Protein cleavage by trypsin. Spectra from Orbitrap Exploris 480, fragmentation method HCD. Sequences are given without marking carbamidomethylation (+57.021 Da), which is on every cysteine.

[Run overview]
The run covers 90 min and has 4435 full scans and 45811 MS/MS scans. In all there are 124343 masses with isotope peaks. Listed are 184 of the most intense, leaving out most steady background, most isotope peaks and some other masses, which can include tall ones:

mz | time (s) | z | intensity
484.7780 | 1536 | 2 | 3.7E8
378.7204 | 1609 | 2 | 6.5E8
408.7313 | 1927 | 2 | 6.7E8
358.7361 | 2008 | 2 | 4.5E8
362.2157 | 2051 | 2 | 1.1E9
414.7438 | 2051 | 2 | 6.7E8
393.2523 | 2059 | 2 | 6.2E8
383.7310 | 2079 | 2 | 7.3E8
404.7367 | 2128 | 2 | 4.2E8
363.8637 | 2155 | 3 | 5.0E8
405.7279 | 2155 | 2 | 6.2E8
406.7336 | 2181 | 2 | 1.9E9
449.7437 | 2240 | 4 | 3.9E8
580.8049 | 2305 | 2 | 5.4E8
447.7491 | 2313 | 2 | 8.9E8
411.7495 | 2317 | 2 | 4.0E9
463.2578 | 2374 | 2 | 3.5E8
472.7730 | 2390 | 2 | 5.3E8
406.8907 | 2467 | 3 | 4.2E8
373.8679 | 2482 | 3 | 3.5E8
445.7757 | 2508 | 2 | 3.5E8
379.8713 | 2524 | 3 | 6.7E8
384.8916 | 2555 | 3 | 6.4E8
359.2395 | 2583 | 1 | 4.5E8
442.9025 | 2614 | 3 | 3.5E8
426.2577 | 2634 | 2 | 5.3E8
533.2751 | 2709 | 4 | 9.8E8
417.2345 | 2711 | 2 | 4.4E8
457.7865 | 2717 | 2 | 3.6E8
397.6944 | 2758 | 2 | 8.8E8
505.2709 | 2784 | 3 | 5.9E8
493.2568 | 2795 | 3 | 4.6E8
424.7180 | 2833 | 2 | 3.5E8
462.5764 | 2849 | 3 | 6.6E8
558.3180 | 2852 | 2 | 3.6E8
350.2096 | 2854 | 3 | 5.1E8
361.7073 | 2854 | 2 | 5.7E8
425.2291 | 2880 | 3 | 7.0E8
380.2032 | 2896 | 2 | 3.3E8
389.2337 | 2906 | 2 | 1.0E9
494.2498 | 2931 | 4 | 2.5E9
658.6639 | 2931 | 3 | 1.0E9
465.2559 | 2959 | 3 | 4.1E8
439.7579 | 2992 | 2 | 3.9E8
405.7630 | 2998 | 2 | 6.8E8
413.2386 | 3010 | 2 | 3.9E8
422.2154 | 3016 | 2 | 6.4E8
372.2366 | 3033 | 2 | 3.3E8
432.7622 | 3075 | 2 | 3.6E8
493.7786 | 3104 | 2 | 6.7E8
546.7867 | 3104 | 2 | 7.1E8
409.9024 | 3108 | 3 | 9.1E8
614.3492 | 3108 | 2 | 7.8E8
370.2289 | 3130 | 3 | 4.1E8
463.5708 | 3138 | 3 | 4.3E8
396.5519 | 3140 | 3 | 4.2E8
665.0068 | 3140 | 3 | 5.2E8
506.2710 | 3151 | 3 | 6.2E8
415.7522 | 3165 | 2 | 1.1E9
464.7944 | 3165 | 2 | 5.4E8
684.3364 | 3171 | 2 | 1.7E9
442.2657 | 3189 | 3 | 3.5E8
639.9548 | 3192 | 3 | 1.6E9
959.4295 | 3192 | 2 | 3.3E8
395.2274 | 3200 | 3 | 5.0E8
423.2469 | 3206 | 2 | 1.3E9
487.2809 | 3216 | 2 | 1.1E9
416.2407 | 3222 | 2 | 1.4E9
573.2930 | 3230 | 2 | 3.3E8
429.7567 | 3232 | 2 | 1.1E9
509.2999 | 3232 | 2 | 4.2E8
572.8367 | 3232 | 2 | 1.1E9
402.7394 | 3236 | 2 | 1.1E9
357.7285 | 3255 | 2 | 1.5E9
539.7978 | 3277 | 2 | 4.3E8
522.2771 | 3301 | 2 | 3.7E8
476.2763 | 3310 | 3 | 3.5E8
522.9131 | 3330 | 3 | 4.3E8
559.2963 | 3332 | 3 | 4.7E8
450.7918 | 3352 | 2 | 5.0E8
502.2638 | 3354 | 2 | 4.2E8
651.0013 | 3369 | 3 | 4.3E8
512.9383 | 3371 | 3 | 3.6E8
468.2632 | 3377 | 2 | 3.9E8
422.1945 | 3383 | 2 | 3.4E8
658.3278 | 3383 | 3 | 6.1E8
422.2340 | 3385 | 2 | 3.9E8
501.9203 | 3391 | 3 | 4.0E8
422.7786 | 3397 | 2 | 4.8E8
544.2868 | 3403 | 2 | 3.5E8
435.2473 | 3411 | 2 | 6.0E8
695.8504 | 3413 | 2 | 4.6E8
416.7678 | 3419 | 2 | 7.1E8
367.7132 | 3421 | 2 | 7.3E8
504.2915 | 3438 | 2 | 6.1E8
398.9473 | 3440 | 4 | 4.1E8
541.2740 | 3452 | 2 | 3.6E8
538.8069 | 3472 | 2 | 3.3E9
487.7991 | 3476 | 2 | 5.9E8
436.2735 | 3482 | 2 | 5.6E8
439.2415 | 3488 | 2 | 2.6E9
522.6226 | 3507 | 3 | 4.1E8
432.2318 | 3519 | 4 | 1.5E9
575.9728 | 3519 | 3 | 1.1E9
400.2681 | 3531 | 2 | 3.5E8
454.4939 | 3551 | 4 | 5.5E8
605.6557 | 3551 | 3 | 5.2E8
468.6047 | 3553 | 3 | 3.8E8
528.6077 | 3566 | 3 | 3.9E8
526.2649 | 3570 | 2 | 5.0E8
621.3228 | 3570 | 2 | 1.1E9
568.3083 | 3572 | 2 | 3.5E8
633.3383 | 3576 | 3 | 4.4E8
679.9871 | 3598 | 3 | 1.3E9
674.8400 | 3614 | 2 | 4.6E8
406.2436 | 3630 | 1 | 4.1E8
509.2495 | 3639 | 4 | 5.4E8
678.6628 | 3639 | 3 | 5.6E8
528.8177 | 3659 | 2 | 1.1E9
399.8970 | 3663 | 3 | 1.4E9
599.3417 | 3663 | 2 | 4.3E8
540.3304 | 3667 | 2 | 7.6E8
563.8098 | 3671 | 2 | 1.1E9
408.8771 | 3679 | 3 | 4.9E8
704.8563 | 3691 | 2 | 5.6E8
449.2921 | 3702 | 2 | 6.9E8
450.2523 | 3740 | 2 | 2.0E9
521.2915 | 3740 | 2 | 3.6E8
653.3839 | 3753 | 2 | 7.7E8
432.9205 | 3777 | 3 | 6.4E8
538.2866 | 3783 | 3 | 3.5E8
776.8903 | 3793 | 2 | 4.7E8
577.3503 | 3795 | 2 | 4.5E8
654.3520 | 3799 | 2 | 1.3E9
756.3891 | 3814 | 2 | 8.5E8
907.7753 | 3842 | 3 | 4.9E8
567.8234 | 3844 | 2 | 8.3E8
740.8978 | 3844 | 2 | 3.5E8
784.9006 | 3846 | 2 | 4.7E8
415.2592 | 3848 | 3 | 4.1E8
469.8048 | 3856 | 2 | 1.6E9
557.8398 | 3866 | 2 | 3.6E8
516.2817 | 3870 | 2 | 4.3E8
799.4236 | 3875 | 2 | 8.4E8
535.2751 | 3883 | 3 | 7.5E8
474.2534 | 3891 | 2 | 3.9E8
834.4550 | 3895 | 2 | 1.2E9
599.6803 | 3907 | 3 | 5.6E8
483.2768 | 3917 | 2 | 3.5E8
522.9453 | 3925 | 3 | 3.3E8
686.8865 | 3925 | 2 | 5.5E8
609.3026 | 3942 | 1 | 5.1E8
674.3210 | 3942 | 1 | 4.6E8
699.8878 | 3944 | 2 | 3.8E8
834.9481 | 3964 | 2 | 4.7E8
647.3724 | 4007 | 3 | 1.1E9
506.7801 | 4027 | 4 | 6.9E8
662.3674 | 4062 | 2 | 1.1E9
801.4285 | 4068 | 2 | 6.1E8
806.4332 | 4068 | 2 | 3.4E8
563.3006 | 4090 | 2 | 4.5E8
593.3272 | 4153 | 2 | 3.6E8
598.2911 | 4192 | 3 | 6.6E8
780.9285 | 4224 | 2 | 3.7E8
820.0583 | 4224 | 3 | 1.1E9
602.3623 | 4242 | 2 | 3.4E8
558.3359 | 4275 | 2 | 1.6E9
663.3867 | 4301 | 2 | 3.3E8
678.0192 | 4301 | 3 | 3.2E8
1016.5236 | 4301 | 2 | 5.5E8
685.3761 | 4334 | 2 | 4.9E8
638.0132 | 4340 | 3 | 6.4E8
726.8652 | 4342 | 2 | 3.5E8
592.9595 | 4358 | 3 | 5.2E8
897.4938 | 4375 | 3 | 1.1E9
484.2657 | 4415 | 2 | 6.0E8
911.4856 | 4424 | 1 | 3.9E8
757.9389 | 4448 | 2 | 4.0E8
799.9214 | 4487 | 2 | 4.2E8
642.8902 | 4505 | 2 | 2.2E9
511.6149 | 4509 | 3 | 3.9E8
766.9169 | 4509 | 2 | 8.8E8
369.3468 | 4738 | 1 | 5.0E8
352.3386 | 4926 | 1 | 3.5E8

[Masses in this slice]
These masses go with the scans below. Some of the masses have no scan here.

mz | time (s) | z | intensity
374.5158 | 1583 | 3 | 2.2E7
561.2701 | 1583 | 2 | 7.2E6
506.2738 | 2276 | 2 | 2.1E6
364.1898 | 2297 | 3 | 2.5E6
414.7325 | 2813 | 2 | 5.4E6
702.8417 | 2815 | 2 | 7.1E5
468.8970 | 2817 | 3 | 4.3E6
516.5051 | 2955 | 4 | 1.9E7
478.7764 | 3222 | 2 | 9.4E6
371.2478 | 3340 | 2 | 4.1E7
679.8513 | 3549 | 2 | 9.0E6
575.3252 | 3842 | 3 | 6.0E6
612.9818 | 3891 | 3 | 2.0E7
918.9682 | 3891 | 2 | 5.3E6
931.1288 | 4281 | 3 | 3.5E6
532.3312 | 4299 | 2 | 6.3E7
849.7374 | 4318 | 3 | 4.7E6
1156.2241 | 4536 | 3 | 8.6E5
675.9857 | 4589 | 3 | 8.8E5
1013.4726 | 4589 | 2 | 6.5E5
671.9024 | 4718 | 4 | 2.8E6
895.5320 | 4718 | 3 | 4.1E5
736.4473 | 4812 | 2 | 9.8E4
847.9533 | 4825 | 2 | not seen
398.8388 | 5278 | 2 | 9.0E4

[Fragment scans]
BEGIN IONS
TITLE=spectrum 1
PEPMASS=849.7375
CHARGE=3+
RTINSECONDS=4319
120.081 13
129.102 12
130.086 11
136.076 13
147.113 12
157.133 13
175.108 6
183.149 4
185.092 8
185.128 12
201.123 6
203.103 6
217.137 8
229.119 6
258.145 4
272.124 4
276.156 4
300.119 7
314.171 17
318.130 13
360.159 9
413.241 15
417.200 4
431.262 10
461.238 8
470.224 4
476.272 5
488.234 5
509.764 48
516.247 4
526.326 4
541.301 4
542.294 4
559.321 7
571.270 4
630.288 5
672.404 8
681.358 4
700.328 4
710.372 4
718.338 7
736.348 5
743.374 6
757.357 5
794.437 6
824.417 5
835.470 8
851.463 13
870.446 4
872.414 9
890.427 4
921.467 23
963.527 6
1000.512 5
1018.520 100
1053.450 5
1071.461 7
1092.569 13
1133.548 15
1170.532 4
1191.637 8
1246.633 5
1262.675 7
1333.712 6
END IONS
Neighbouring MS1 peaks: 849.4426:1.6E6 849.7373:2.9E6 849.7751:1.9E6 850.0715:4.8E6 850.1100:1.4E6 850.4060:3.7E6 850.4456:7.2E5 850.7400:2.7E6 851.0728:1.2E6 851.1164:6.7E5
Fragment matches:
120.081,immonium F
129.102,y1-H2O
130.086,y1-NH3
136.076,immonium Y
147.113,y1
175.108,a2
185.092,b2-H2O
201.123,int(SI)
203.103,b2
229.119,int(LD)
258.145,y2-H2O
272.124,int(DGV)
276.156,y2
300.119,b3-H2O
318.130,b3
360.159,int(MLD)
417.200,b4
461.238,y8(2+)
470.224,b5-H2O
476.272,y4
488.234,b5
509.764,y9(2+)
571.270,b6-H2O
630.288,int(PPNSFS)
710.372,y6
718.338,b7-H2O
736.348,b7
824.417,y7
921.467,y8
1000.512,y9-H2O
1018.520,y9
1053.450,b10-H2O
1071.461,b10
1133.548,y10
1170.532,b11
1246.633,y11
ID: TTDVATFYDGVMLDPPNSFSIEK
Posterior probability: 0.99

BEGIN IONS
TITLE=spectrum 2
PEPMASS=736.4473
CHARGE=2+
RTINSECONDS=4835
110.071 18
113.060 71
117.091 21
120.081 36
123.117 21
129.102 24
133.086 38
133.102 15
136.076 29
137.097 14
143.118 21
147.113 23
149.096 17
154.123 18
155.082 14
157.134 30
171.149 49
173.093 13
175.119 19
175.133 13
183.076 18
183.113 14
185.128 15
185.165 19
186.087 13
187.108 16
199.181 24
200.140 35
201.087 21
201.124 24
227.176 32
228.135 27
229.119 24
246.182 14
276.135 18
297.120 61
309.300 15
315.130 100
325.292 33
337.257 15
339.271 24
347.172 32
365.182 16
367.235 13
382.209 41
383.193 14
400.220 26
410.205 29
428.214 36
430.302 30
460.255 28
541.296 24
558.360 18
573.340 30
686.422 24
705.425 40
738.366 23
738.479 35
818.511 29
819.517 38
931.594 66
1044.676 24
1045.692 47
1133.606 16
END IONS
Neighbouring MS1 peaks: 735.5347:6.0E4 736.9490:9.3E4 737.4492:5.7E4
Fragment matches:
120.081,immonium F
129.102,y1-H2O
147.113,y1
173.093,a2
183.076,b2-H2O
201.087,b2
246.182,y2
297.120,b3-H2O
315.130,b3
347.172,int(FQA)
400.220,a4
410.205,b4-H2O
428.214,b4
430.302,y4
460.255,int(IFQA)
541.296,b5
558.360,y5
705.425,y6
818.511,y7
931.594,y8
1044.676,y9
ID: EANILLIFQALVK
Posterior probability: 0.99

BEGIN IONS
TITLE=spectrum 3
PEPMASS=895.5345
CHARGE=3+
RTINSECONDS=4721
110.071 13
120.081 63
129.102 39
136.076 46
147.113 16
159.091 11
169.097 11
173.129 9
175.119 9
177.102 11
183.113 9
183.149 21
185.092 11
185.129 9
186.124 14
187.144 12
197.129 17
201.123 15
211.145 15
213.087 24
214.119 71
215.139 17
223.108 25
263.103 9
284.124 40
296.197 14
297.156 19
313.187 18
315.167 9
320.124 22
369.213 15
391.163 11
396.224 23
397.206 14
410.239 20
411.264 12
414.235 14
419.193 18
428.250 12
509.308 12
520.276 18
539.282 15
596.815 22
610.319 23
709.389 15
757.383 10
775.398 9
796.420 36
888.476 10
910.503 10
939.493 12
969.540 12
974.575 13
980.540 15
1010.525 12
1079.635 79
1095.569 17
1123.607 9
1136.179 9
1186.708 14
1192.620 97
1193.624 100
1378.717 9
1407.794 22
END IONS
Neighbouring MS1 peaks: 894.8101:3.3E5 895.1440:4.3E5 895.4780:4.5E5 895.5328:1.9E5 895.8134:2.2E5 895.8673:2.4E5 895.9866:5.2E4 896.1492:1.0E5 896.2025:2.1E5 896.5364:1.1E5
Fragment matches:
120.081,immonium F
129.102,y1-H2O
147.113,y1
186.124,a2
214.119,b2
297.156,int(NVT-H2O)
313.187,b3
315.167,int(NVT)
396.224,b4-H2O
397.206,b4-NH3
414.235,b4
428.250,int(NVTL)
509.308,b5-H2O
520.276,y4
939.493,y8
974.575,y18(2+)
1010.525,y9
1079.635,y20(2+)
1123.607,y10
1136.179,y21(2+)
1186.708,y22(2+)
1407.794,y13
ID: VNVTLPISLINIGVKLAGKFSPEFK
Posterior probability: 0.90

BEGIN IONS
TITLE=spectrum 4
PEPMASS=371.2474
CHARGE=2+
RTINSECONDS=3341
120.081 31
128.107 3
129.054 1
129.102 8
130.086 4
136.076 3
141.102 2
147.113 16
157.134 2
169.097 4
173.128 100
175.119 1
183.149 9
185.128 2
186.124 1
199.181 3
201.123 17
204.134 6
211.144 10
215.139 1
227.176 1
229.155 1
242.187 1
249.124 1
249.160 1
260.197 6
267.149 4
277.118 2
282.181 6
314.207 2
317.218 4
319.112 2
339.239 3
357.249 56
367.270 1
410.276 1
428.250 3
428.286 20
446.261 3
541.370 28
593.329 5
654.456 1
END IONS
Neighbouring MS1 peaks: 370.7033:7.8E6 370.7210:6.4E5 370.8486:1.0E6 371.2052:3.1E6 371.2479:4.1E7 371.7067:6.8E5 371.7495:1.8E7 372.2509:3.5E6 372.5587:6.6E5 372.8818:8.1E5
Fragment matches:
129.102,y1-H2O
130.086,y1-NH3
141.102,int(AP-CO)
147.113,y1
157.134,int(LA-CO)
169.097,int(AP)
173.128,a2
183.149,int(PL-CO)
185.128,int(LA)
199.181,int(LL-CO)
201.123,b2
211.144,int(PL)
227.176,int(LL)
242.187,y2-H2O
260.197,y2
282.181,int(LAP)
314.207,b3
339.239,y3-H2O
357.249,y3
410.276,y4-H2O
428.286,y4
541.370,y5
654.456,y6
ID: SLLAPLK
Posterior probability: 0.99

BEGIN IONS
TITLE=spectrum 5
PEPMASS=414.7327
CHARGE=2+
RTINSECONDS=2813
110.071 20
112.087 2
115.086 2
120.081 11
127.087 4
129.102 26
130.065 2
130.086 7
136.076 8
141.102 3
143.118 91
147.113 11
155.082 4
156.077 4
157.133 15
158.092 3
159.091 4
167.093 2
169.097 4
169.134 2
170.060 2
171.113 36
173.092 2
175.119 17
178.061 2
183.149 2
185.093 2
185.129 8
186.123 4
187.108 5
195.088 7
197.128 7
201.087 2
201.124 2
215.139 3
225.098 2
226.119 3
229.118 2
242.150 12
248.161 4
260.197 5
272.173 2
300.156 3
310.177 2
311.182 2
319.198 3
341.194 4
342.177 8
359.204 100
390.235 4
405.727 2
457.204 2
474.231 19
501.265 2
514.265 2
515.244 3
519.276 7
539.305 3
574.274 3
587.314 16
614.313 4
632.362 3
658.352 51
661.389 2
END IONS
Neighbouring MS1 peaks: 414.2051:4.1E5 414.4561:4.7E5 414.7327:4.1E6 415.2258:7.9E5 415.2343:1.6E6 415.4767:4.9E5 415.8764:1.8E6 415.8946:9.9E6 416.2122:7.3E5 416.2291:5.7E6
Fragment matches:
112.087,immonium R-NH3
143.118,a2
157.133,int(IA-CO)
158.092,y1-NH3
171.113,b2
175.119,y1
185.093,int(PS)
185.129,int(IA)
201.124,int(LD-CO)
229.118,int(LD)
242.150,b3
300.156,int(ALD)
341.194,y3-H2O
342.177,y3-NH3
359.204,y3
405.727,prec-H2O(2+)
457.204,y4-NH3
474.231,y4
587.314,y5
658.352,y6
ID: GIALDPSR
Posterior probability: 0.98

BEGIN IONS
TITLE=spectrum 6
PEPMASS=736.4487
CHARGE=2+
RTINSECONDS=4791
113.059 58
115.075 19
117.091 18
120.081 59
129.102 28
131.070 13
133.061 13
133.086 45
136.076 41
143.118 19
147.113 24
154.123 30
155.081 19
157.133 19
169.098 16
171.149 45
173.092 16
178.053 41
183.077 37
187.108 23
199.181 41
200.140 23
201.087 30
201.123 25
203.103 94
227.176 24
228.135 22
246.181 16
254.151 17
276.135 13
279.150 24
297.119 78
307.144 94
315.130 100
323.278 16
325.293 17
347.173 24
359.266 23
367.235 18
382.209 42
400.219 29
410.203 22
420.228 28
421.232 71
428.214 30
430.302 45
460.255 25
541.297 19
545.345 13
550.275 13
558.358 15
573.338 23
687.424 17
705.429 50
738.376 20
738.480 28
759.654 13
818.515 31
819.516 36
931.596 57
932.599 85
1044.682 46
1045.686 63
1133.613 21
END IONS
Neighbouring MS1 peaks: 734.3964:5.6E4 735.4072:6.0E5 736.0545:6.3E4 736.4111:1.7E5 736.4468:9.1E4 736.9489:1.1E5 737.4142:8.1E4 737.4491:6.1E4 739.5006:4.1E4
The same precursor as scan 2. The peaks in common include scan 2's y1, y2, y4, y5, y6, y7, y8 and y9.
Fragment matches:
120.081,immonium F
129.102,y1-H2O
147.113,y1
173.092,a2
183.077,b2-H2O
201.087,b2
246.181,y2
297.119,b3-H2O
315.130,b3
347.173,int(FQA)
359.266,y3
400.219,a4
410.203,b4-H2O
428.214,b4
430.302,y4
460.255,int(IFQA)
541.297,b5
558.358,y5
705.429,y6
818.515,y7
931.596,y8
1044.682,y9
ID: EANILLIFQALVK
Posterior probability: 0.99

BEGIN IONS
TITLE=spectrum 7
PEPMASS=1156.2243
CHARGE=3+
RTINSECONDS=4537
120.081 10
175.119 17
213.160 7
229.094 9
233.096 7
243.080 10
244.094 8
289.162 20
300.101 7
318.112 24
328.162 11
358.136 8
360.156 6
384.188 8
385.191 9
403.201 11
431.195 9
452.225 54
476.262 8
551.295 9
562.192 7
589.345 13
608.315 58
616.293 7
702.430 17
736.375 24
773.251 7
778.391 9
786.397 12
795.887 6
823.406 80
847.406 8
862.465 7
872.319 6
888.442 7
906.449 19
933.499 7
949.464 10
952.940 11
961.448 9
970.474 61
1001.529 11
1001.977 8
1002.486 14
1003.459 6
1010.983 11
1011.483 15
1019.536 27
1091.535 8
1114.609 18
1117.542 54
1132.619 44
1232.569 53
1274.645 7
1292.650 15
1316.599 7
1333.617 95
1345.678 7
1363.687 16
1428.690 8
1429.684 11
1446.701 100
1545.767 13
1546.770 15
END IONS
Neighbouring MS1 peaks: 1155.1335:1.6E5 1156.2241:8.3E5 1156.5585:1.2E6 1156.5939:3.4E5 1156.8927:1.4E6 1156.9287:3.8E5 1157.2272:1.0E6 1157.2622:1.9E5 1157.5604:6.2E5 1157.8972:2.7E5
Fragment matches:
120.081,immonium F
175.119,y1
213.160,int(VL)
229.094,int(NN)
233.096,a2
243.080,b2-H2O
244.094,int(NE)
289.162,y2
300.101,b3-H2O
318.112,b3
328.162,int(NNV)
358.136,int(NEN)
403.201,y7-H2O(2+)
431.195,b4
452.225,y3
476.262,int(PIHQ)
551.295,y4
589.345,int(PIHQL)
608.315,y5
702.430,int(PIHQLI)
736.375,y6
778.391,b7
823.406,y7
847.406,b15(2+)
888.442,b8-H2O
906.449,b8
952.940,b17-NH3(2+)
961.448,b17(2+)
970.474,y8
1001.529,b9-H2O
1001.977,b18-H2O(2+)
1002.486,b18-H2O(2+)+i
1010.983,b18(2+)
1011.483,b18(2+)+i
1019.536,b9
1114.609,b10-H2O
1117.542,y9
1132.619,b10
1232.569,y10
1274.645,b11-H2O
1292.650,b11
1316.599,y11-NH3
1333.617,y11
1345.678,b12-H2O
1363.687,b12
1428.690,y12-H2O
1429.684,y12-NH3
1446.701,y12
1545.767,y13
1546.770,y13+i
ID: EMGLPIHQLICASNENNVLTDFFSQGVYNR
Posterior probability: 0.99

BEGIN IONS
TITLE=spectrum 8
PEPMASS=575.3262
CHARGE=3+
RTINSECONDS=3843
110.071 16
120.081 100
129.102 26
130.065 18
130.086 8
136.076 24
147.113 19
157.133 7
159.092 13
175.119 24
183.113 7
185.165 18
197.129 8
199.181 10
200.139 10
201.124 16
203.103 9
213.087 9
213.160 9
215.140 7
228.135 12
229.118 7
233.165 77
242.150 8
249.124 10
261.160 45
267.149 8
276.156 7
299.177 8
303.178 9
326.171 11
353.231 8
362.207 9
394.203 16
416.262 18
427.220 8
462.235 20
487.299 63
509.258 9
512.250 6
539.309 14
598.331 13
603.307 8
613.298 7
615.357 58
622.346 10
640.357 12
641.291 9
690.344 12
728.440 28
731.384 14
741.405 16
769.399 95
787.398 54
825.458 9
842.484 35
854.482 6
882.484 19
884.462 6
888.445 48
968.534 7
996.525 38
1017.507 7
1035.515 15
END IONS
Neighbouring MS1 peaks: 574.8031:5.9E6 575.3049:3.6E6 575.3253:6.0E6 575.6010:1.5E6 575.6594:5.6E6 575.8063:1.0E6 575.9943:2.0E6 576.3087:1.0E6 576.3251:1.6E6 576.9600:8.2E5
Fragment matches:
159.092,immonium W
175.119,y1
303.178,y2
353.231,b3
416.262,y3
487.299,y4
539.309,b4
598.331,y5-NH3
613.298,int(PVWTE)
615.357,y5
622.346,b5-H2O
640.357,b5
728.440,y6
741.405,a6
769.399,b6
825.458,y7-NH3
842.484,y7
882.484,b7
968.534,a8
996.525,b8
ID: RPVWTEINLQALQR
Posterior probability: 0.99

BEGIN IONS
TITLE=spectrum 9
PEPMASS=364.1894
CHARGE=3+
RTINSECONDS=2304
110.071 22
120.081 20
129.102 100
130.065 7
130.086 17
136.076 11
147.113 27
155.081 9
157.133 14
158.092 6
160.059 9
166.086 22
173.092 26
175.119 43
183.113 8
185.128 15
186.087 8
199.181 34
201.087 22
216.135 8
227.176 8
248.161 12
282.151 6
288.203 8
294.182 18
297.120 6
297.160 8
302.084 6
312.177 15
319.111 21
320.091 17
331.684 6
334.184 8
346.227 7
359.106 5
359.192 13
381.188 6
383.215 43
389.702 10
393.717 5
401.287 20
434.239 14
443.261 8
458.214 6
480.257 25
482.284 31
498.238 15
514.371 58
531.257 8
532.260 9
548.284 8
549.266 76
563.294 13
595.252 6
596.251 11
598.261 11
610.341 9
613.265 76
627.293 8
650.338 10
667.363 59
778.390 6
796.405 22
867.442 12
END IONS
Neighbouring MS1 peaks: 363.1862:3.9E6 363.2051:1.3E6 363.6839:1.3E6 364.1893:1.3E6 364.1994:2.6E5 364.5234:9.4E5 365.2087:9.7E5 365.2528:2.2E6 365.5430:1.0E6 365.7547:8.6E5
Fragment matches:
129.102,y1-H2O
130.086,y1-NH3
147.113,y1
158.092,a2
186.087,b2
248.161,y2
297.160,b3-NH3
359.192,y3-H2O
598.261,b5-NH3
ID: QGKWDVETK
Posterior probability: 0.90

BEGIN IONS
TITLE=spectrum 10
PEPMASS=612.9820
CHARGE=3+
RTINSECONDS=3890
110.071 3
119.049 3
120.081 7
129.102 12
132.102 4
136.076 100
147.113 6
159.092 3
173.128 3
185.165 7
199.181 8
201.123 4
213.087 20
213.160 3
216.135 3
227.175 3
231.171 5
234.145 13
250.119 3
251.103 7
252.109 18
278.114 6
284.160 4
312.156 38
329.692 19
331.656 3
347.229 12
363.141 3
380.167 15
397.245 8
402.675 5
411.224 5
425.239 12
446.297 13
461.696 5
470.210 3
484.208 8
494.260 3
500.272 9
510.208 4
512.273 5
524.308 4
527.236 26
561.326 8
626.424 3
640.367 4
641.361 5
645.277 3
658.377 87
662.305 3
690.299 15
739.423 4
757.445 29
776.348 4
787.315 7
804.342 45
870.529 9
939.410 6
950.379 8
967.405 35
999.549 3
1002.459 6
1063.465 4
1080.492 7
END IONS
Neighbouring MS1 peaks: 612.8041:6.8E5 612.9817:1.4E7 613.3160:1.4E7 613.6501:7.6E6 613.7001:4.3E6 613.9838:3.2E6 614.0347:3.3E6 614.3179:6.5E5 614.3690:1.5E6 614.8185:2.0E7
Fragment matches:
110.071,immonium H
120.081,immonium F
129.102,y1-H2O
136.076,immonium Y
147.113,y1
173.128,int(LS-CO)
185.165,int(LV-CO)
201.123,int(LS)
213.087,int(PD)
213.160,int(LV)
216.135,y2-H2O
234.145,y2
250.119,int(YN-CO)
252.109,b2
278.114,int(YN)
312.156,int(VPD)
329.692,y6(2+)
347.229,y3
363.141,b3-NH3
380.167,b3
402.675,b6(2+)
411.224,int(VPDV)
425.239,int(LVPD)
446.297,y4
484.208,b7(2+)
510.208,b4-NH3
512.273,int(PDVLS)
527.236,b4
561.326,y5
640.367,y6-H2O
658.377,y6
662.305,a5
690.299,b5
757.445,y7
776.348,a6
787.315,b6-NH3
804.342,b6
870.529,y8
939.410,a7
950.379,b7-NH3
967.405,b7
1063.465,b8-NH3
1080.492,b8
ID: NHQFYNYLVPDVLSK
Posterior probability: 0.99

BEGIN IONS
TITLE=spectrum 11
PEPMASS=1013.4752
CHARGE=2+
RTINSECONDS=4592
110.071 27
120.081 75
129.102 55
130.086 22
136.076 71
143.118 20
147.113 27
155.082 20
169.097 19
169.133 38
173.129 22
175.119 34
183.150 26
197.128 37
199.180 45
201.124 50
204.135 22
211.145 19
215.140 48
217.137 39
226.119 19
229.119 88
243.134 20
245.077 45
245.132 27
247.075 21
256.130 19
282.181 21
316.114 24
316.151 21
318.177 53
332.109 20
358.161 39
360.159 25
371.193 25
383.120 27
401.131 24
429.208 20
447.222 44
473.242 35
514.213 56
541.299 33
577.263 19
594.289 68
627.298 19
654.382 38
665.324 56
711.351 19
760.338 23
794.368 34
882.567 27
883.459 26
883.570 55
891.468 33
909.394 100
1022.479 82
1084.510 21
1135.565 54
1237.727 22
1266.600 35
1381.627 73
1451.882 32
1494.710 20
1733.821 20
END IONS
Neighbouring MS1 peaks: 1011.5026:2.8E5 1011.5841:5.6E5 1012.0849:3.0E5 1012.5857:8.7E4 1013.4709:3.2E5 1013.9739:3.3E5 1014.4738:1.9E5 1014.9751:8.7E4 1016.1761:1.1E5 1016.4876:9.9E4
Fragment matches:
120.081,immonium F
129.102,y1-H2O
130.086,y1-NH3
147.113,y1
201.124,a2
204.135,y2
217.137,int(ML-CO)
229.119,b2
245.077,int(DE)
245.132,int(ML)
247.075,int(DM)
316.114,int(DEA)
316.151,int(SID)
318.177,y3
332.109,int(DES)
358.161,b3
360.159,int(IDM)
429.208,y4-H2O
447.222,y4
473.242,int(IDML)
514.213,b5-H2O
577.263,y5-NH3
594.289,y5
627.298,b6-H2O
665.324,y6
760.338,b7
794.368,y7
909.394,y8
1022.479,y9
1135.565,y10
1266.600,y11
1381.627,y12
1494.710,y13
ID: IDESSIDMLIDEAFENGK
Posterior probability: 0.99

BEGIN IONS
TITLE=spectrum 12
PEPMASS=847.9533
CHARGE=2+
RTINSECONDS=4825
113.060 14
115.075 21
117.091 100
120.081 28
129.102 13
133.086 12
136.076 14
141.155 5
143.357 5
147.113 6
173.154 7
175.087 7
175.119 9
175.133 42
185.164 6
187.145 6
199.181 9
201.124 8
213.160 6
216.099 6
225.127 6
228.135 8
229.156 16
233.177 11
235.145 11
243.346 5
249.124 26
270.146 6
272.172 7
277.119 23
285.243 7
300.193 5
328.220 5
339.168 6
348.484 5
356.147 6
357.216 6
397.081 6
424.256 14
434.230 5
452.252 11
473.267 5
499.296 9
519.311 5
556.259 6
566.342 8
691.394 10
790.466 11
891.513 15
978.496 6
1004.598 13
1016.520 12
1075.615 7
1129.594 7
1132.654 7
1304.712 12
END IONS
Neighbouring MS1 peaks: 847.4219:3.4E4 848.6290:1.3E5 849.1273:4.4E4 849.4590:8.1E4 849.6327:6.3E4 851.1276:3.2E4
Fragment matches: none
ID: no reliable match

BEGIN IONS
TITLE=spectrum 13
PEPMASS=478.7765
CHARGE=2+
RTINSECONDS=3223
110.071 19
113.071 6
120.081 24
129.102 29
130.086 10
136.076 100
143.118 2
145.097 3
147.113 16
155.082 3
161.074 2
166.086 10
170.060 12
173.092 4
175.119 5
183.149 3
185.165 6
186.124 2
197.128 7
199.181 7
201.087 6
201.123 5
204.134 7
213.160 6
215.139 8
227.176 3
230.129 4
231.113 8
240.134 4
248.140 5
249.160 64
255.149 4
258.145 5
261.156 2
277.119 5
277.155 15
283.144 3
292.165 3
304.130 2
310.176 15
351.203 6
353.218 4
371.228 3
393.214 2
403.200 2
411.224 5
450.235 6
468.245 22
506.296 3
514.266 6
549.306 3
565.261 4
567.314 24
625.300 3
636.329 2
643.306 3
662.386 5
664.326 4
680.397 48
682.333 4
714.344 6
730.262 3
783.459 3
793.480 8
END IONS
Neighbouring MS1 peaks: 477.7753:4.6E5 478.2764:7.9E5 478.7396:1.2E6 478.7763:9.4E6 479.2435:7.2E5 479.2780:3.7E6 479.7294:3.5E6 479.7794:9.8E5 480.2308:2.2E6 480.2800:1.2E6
Fragment matches:
129.102,y1-H2O
130.086,y1-NH3
136.076,immonium Y
147.113,y1
185.165,int(IV-CO)
199.181,int(II-CO)
213.160,int(IV)
227.176,int(II)
240.134,int(VGT-H2O)
249.160,a2
258.145,int(VGT)
277.155,b2
292.165,y2-H2O
310.176,y2
371.228,int(IVGT)
393.214,y3-H2O
411.224,y3
450.235,y4-H2O
468.245,y4
549.306,y5-H2O
567.314,y5
662.386,y6-H2O
680.397,y6
793.480,y7
ID: YIIVGTYK
Posterior probability: 0.99
Probably mixed in: ELAEYFGK (2+, m/z 478.74): y2 204.134, y3 351.203, y4 514.266, y5 643.306, y6 714.344

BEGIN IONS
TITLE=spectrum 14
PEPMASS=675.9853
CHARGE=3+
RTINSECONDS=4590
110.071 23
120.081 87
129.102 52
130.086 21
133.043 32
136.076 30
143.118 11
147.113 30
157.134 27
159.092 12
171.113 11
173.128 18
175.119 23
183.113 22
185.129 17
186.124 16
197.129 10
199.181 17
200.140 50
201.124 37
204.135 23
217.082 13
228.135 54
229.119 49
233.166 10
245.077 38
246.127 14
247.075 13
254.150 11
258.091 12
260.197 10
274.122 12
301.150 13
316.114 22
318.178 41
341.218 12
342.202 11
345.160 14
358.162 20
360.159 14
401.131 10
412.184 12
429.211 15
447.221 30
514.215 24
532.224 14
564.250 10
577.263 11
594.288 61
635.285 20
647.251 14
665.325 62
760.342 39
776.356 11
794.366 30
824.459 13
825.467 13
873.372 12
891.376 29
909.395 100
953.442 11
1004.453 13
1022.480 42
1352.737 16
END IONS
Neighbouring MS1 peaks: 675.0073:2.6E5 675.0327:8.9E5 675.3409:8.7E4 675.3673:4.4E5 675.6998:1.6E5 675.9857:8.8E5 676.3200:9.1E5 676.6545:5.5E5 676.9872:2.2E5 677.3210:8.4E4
Same neutral mass as scan 11, in a different charge state and at about the same time. Shared peaks include scan 11's y2, y3, y4, y5, y6, y7, y8 and y9.
Fragment matches:
120.081,immonium F
129.102,y1-H2O
130.086,y1-NH3
147.113,y1
186.124,y2-H2O
201.124,a2
204.135,y2
217.082,int(ES)
229.119,b2
245.077,int(DE)
247.075,int(DM)
301.150,y3-NH3
316.114,int(DEA)
318.178,y3
342.202,int(LID)
358.162,b3
360.159,int(IDM)
429.211,y4-H2O
447.221,y4
514.215,b5-H2O
532.224,b5
577.263,y5-NH3
594.288,y5
665.325,y6
760.342,b7
776.356,y7-H2O
794.366,y7
873.372,b8-H2O
891.376,b8
909.395,y8
1004.453,b9
1022.480,y9
ID: IDESSIDMLIDEAFENGK
Posterior probability: 0.99

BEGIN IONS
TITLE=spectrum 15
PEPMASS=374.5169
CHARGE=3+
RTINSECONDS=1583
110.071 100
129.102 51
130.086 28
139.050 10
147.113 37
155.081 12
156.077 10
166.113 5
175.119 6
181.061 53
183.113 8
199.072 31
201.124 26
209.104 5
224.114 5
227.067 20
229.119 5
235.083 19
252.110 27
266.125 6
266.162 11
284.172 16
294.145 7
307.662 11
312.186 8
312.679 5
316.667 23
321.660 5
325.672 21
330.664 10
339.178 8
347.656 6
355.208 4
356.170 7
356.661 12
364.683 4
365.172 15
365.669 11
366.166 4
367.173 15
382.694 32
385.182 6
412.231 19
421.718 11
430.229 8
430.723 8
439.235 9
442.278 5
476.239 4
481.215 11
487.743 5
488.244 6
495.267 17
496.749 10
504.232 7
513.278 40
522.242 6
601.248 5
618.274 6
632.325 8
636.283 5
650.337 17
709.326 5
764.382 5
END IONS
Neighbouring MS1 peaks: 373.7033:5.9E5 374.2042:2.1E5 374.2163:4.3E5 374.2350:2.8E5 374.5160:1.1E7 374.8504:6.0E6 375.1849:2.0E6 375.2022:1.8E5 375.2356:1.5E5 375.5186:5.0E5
Fragment matches:
110.071,immonium H
129.102,y1-H2O
130.086,y1-NH3
147.113,y1
201.124,int(DL-CO)
209.104,int(AH)
224.114,int(NH-CO)
227.067,b2-H2O
229.119,int(DL)
252.110,int(NH)
266.125,int(GAH)
266.162,y2-H2O
284.172,y2
316.667,y6-H2O(2+)
325.672,y6(2+)
355.208,y3
367.173,int(HTGA)
382.694,y7(2+)
412.231,y4
430.229,y8-H2O(2+)
430.723,y8-NH3(2+)
439.235,y8(2+)
487.743,y9-H2O(2+)
488.244,y9-H2O(2+)+i
495.267,y5-H2O
496.749,y9(2+)
513.278,y5
632.325,y6-H2O
650.337,y6
764.382,y7
ID: EDLNHTGAHK
Posterior probability: 0.99

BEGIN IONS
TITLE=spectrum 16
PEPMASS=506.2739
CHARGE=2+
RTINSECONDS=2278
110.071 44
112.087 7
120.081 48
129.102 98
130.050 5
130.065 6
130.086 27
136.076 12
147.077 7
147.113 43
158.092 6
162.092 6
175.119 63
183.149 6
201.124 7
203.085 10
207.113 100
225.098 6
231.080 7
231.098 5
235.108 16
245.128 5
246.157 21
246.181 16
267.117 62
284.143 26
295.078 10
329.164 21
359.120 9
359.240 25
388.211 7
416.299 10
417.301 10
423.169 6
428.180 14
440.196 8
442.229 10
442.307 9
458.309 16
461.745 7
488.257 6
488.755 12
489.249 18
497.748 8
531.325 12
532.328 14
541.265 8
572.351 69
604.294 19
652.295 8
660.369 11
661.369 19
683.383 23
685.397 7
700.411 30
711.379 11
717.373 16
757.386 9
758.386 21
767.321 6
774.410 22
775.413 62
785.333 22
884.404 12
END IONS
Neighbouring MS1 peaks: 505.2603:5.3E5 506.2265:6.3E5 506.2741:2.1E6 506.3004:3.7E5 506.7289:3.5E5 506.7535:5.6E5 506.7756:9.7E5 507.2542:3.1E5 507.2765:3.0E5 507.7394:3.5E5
Fragment matches: none
ID: none found

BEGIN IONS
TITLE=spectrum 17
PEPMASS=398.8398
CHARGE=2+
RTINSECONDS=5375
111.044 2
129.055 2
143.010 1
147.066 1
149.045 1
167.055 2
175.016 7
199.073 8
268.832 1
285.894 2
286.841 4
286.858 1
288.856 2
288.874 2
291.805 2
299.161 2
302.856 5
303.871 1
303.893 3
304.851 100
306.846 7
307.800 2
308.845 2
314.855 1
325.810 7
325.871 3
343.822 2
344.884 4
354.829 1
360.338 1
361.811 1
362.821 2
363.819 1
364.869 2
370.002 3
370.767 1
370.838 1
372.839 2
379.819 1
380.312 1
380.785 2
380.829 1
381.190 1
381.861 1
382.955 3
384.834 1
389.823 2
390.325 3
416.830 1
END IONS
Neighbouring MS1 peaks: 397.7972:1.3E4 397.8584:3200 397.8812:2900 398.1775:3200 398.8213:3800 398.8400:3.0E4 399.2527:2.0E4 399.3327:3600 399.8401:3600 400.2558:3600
Fragment matches: none
ID: none found

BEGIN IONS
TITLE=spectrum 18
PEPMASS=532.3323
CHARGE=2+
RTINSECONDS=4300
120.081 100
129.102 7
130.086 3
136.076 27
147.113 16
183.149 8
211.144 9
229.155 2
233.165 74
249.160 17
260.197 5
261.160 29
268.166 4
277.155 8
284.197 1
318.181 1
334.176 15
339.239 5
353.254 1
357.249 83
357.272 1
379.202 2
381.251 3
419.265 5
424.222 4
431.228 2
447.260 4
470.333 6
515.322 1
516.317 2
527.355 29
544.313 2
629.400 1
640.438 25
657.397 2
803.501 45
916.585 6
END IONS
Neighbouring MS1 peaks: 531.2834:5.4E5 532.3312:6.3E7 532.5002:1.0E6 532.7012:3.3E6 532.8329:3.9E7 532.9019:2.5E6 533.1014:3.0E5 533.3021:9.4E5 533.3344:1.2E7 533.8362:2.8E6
Fragment matches:
120.081,immonium F
129.102,y1-H2O
130.086,y1-NH3
136.076,immonium Y
147.113,y1
183.149,int(LP-CO)
211.144,int(LP)
233.165,a2
249.160,int(LY-CO)
260.197,y2
261.160,b2
268.166,int(GLP)
277.155,int(LY)
284.197,int(IGL)
334.176,int(YIG)
339.239,y3-H2O
357.249,y3
381.251,int(IGLP)
424.222,b3
447.260,int(LYIG)
470.333,y4
527.355,y5
640.438,y6
803.501,y7
916.585,y8
ID: FLYIGLPLK
Posterior probability: 0.99

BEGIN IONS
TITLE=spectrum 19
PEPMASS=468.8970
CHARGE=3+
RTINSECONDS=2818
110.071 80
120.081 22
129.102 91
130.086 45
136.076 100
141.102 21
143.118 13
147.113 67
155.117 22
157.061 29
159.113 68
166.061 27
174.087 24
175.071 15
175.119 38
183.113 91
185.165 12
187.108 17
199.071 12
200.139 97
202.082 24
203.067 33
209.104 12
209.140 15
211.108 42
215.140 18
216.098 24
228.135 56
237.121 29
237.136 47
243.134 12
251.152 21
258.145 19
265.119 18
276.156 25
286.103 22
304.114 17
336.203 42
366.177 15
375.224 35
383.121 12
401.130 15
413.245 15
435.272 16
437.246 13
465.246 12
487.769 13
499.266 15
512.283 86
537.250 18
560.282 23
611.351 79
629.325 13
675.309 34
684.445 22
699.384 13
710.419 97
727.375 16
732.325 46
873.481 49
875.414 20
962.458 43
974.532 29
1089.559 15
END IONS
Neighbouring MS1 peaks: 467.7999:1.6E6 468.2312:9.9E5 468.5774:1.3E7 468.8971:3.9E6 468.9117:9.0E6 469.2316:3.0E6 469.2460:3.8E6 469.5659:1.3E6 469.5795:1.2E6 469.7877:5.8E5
Fragment matches:
110.071,immonium H
120.081,immonium F
129.102,y1-H2O
130.086,y1-NH3
147.113,y1
200.139,a2
211.108,b2-NH3
228.135,b2
258.145,y2-H2O
276.156,y2
366.177,int(IDH)
537.250,y9-NH3(2+)
560.282,y4
675.309,y5
962.458,y8
ID: NLSQSSIDHFEK
Posterior probability: 0.99

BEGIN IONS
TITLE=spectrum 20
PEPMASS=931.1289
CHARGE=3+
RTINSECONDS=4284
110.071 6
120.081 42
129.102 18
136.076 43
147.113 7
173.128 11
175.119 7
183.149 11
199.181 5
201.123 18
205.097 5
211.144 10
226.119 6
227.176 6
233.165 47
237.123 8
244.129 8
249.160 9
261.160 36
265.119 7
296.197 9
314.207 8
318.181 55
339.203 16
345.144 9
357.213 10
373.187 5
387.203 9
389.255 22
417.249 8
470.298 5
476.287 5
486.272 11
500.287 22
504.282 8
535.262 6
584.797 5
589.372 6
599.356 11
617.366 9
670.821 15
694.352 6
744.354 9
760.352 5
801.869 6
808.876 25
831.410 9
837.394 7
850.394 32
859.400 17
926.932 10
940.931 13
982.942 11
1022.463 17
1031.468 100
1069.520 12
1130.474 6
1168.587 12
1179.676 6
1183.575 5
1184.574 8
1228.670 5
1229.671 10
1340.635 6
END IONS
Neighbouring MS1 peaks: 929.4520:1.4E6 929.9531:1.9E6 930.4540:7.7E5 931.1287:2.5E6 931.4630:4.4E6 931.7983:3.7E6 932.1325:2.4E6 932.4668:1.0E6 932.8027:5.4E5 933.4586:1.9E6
Fragment matches:
110.071,immonium H
120.081,immonium F
136.076,immonium Y
173.128,int(SI-CO)
183.149,int(IP-CO)
199.181,int(II-CO)
201.123,int(SI)
205.097,int(FG)
211.144,int(IP)
226.119,int(GVS-H2O)
227.176,int(II)
233.165,a2
237.123,int(TY-CO)
244.129,int(GVS)
261.160,b2
265.119,int(TY)
296.197,int(SII-H2O)
314.207,int(SII)
318.181,b3
345.144,y2
357.213,int(GVSI)
389.255,a4
417.249,b4
476.287,a5
486.272,b5-H2O
504.282,b5
589.372,a6
599.356,b6-H2O
617.366,b6
982.942,y18(2+)
1022.463,y19-H2O(2+)
1031.468,y19(2+)
1130.474,y9
ID: LFGVSIIPPGGSIGQHTHVGDFETYY
Posterior probability: 0.90

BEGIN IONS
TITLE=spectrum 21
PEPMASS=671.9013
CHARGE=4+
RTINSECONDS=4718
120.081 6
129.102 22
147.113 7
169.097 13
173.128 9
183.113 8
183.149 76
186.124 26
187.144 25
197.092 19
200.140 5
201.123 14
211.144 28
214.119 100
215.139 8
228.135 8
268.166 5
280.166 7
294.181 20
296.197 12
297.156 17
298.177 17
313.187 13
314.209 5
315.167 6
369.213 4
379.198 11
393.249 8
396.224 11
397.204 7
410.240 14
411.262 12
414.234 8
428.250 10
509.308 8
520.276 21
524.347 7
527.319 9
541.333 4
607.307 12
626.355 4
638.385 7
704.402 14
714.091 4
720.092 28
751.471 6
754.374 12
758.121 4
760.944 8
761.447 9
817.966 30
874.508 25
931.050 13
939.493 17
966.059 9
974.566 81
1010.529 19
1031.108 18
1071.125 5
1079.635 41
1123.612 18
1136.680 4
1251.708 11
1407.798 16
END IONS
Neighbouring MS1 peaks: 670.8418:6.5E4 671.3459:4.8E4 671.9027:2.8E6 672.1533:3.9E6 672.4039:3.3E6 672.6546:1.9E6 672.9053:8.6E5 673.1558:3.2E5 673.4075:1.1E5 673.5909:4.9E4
Same neutral mass as scan 3, at another charge and at about the same time. Shared peaks include that scan's y1, y4, y8, y9, y10, y13, y18(2+) and y20(2+).
Fragment matches:
120.081,immonium F
129.102,y1-H2O
147.113,y1
173.128,int(VT-CO)
183.113,int(VT-H2O)
183.149,int(LP-CO)
186.124,a2
187.144,int(TL-CO)
197.092,b2-NH3
200.140,int(IN-CO)
201.123,int(VT)
211.144,int(LP)
214.119,b2
215.139,int(TL)
228.135,int(IN)
280.166,int(PIS-H2O)
294.181,y2
296.197,int(VTL-H2O)
297.156,int(NVT-H2O)
298.177,int(PIS)
313.187,b3
314.209,int(VTL)
315.167,int(NVT)
396.224,b4-H2O
397.204,b4-NH3
411.262,int(VTLP)
414.234,b4
428.250,int(NVTL)
509.308,b5-H2O
520.276,y4
524.347,int(PISLI)
527.319,b5
607.307,y5
626.355,y11(2+)
638.385,int(PISLIN)
704.402,y13(2+)
720.092,y20(3+)
754.374,y6
760.944,y14(2+)
761.447,y14(2+)+i
817.966,y15(2+)
874.508,y16(2+)
931.050,y17(2+)
939.493,y8
966.059,y18-NH3(2+)
974.566,y18(2+)
1010.529,y9
1031.108,y19(2+)
1071.125,y20-NH3(2+)
1079.635,y20(2+)
1123.612,y10
1251.708,y11
1407.798,y13
ID: VNVTLPISLINIGVKLAGKFSPEFK
Posterior probability: 0.99

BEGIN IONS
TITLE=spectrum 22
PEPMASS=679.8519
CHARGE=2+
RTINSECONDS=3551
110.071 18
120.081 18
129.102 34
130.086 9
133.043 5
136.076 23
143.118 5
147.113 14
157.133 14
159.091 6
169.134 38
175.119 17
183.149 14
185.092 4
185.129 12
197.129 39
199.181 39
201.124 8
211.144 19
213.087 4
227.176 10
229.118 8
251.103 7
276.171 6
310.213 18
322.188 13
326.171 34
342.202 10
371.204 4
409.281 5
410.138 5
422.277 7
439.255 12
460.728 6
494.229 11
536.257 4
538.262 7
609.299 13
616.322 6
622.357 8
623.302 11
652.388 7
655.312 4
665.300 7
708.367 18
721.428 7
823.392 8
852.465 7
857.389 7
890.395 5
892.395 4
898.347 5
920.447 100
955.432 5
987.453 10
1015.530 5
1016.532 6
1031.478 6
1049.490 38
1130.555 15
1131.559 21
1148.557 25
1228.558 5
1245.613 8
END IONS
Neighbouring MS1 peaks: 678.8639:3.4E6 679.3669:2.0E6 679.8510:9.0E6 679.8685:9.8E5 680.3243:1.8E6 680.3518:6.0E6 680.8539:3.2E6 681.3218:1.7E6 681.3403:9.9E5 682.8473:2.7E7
Fragment matches:
120.081,immonium F
169.134,int(PV-CO)
175.119,y1
183.149,a2
185.092,int(PD-CO)
197.129,int(PV)
201.124,int(VE-CO)
211.144,b2
213.087,int(PD)
229.118,int(VE)
310.213,b3
322.188,y2
326.171,int(PVE)
439.255,b4
460.728,y8(2+)
538.262,y4
609.299,y5
708.367,y6
823.392,y7
920.447,y8
1031.478,y9-H2O
1049.490,y9
1130.555,y10-H2O
1131.559,y10-H2O+i
1148.557,y10
1245.613,y11
ID: IPVEPDVASEFR
Posterior probability: 0.99

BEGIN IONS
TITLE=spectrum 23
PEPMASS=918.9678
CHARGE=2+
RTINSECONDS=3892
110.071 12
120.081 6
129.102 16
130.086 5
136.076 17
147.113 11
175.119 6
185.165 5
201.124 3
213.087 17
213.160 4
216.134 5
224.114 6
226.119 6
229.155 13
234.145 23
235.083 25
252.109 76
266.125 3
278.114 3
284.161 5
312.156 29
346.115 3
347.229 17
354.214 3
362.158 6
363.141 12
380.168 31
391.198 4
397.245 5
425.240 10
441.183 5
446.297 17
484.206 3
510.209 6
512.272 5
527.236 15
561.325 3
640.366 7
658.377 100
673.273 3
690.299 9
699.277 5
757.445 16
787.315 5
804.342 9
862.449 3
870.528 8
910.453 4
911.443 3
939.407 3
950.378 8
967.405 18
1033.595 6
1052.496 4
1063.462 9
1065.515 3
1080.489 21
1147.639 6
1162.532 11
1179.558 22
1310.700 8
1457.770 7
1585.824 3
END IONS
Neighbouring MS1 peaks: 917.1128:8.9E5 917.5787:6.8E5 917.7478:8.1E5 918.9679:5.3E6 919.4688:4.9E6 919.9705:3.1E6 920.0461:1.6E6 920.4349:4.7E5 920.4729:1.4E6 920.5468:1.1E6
The same neutral mass as scan 10, in a different charge state and at about the same time. Recurring here: scan 10's y1, y2, y3, y4, y5, y6, y7 and y8.
Fragment matches:
110.071,immonium H
120.081,immonium F
129.102,y1-H2O
130.086,y1-NH3
136.076,immonium Y
147.113,y1
185.165,int(LV-CO)
201.124,int(LS)
213.087,int(PD)
213.160,int(LV)
216.134,y2-H2O
224.114,a2
234.145,y2
235.083,b2-NH3
252.109,b2
266.125,int(HQ)
278.114,int(YN)
312.156,int(VPD)
347.229,y3
362.158,b3-H2O
363.141,b3-NH3
380.168,b3
391.198,int(NYL)
425.240,int(LVPD)
446.297,y4
484.206,b7(2+)
510.209,b4-NH3
512.272,int(PDVLS)
527.236,b4
561.325,y5
640.366,y6-H2O
658.377,y6
673.273,b5-NH3
690.299,b5
757.445,y7
787.315,b6-NH3
804.342,b6
870.528,y8
910.453,prec-NH3(2+)
939.407,a7
950.378,b7-NH3
967.405,b7
1033.595,y9
1052.496,a8
1063.462,b8-NH3
1080.489,b8
1147.639,y10
1162.532,b9-NH3
1179.558,b9
1310.700,y11
1457.770,y12
1585.824,y13
ID: NHQFYNYLVPDVLSK
Posterior probability: 0.99

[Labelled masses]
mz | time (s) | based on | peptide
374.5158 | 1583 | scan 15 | EDLNHTGAHK
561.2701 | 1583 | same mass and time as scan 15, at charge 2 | EDLNHTGAHK
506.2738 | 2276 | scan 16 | not assigned
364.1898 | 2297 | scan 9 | QGKWDVETK
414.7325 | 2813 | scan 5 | GIALDPSR
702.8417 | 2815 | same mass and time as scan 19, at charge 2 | NLSQSSIDHFEK
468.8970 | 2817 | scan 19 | NLSQSSIDHFEK
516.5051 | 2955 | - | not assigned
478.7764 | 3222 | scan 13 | YIIVGTYK
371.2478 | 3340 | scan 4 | SLLAPLK
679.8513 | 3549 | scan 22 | IPVEPDVASEFR
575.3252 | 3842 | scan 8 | RPVWTEINLQALQR
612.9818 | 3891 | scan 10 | NHQFYNYLVPDVLSK
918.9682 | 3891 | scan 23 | NHQFYNYLVPDVLSK
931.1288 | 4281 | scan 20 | LFGVSIIPPGGSIGQHTHVGDFETYY
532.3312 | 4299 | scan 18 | FLYIGLPLK
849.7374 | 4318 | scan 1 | TTDVATFYDGVMLDPPNSFSIEK
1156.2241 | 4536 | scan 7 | EMGLPIHQLICASNENNVLTDFFSQGVYNR
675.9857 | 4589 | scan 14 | IDESSIDMLIDEAFENGK
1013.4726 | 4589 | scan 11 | IDESSIDMLIDEAFENGK
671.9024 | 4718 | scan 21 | VNVTLPISLINIGVKLAGKFSPEFK
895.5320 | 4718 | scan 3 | VNVTLPISLINIGVKLAGKFSPEFK
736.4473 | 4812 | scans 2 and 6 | EANILLIFQALVK
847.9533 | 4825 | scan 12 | not assigned
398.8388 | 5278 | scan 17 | not assigned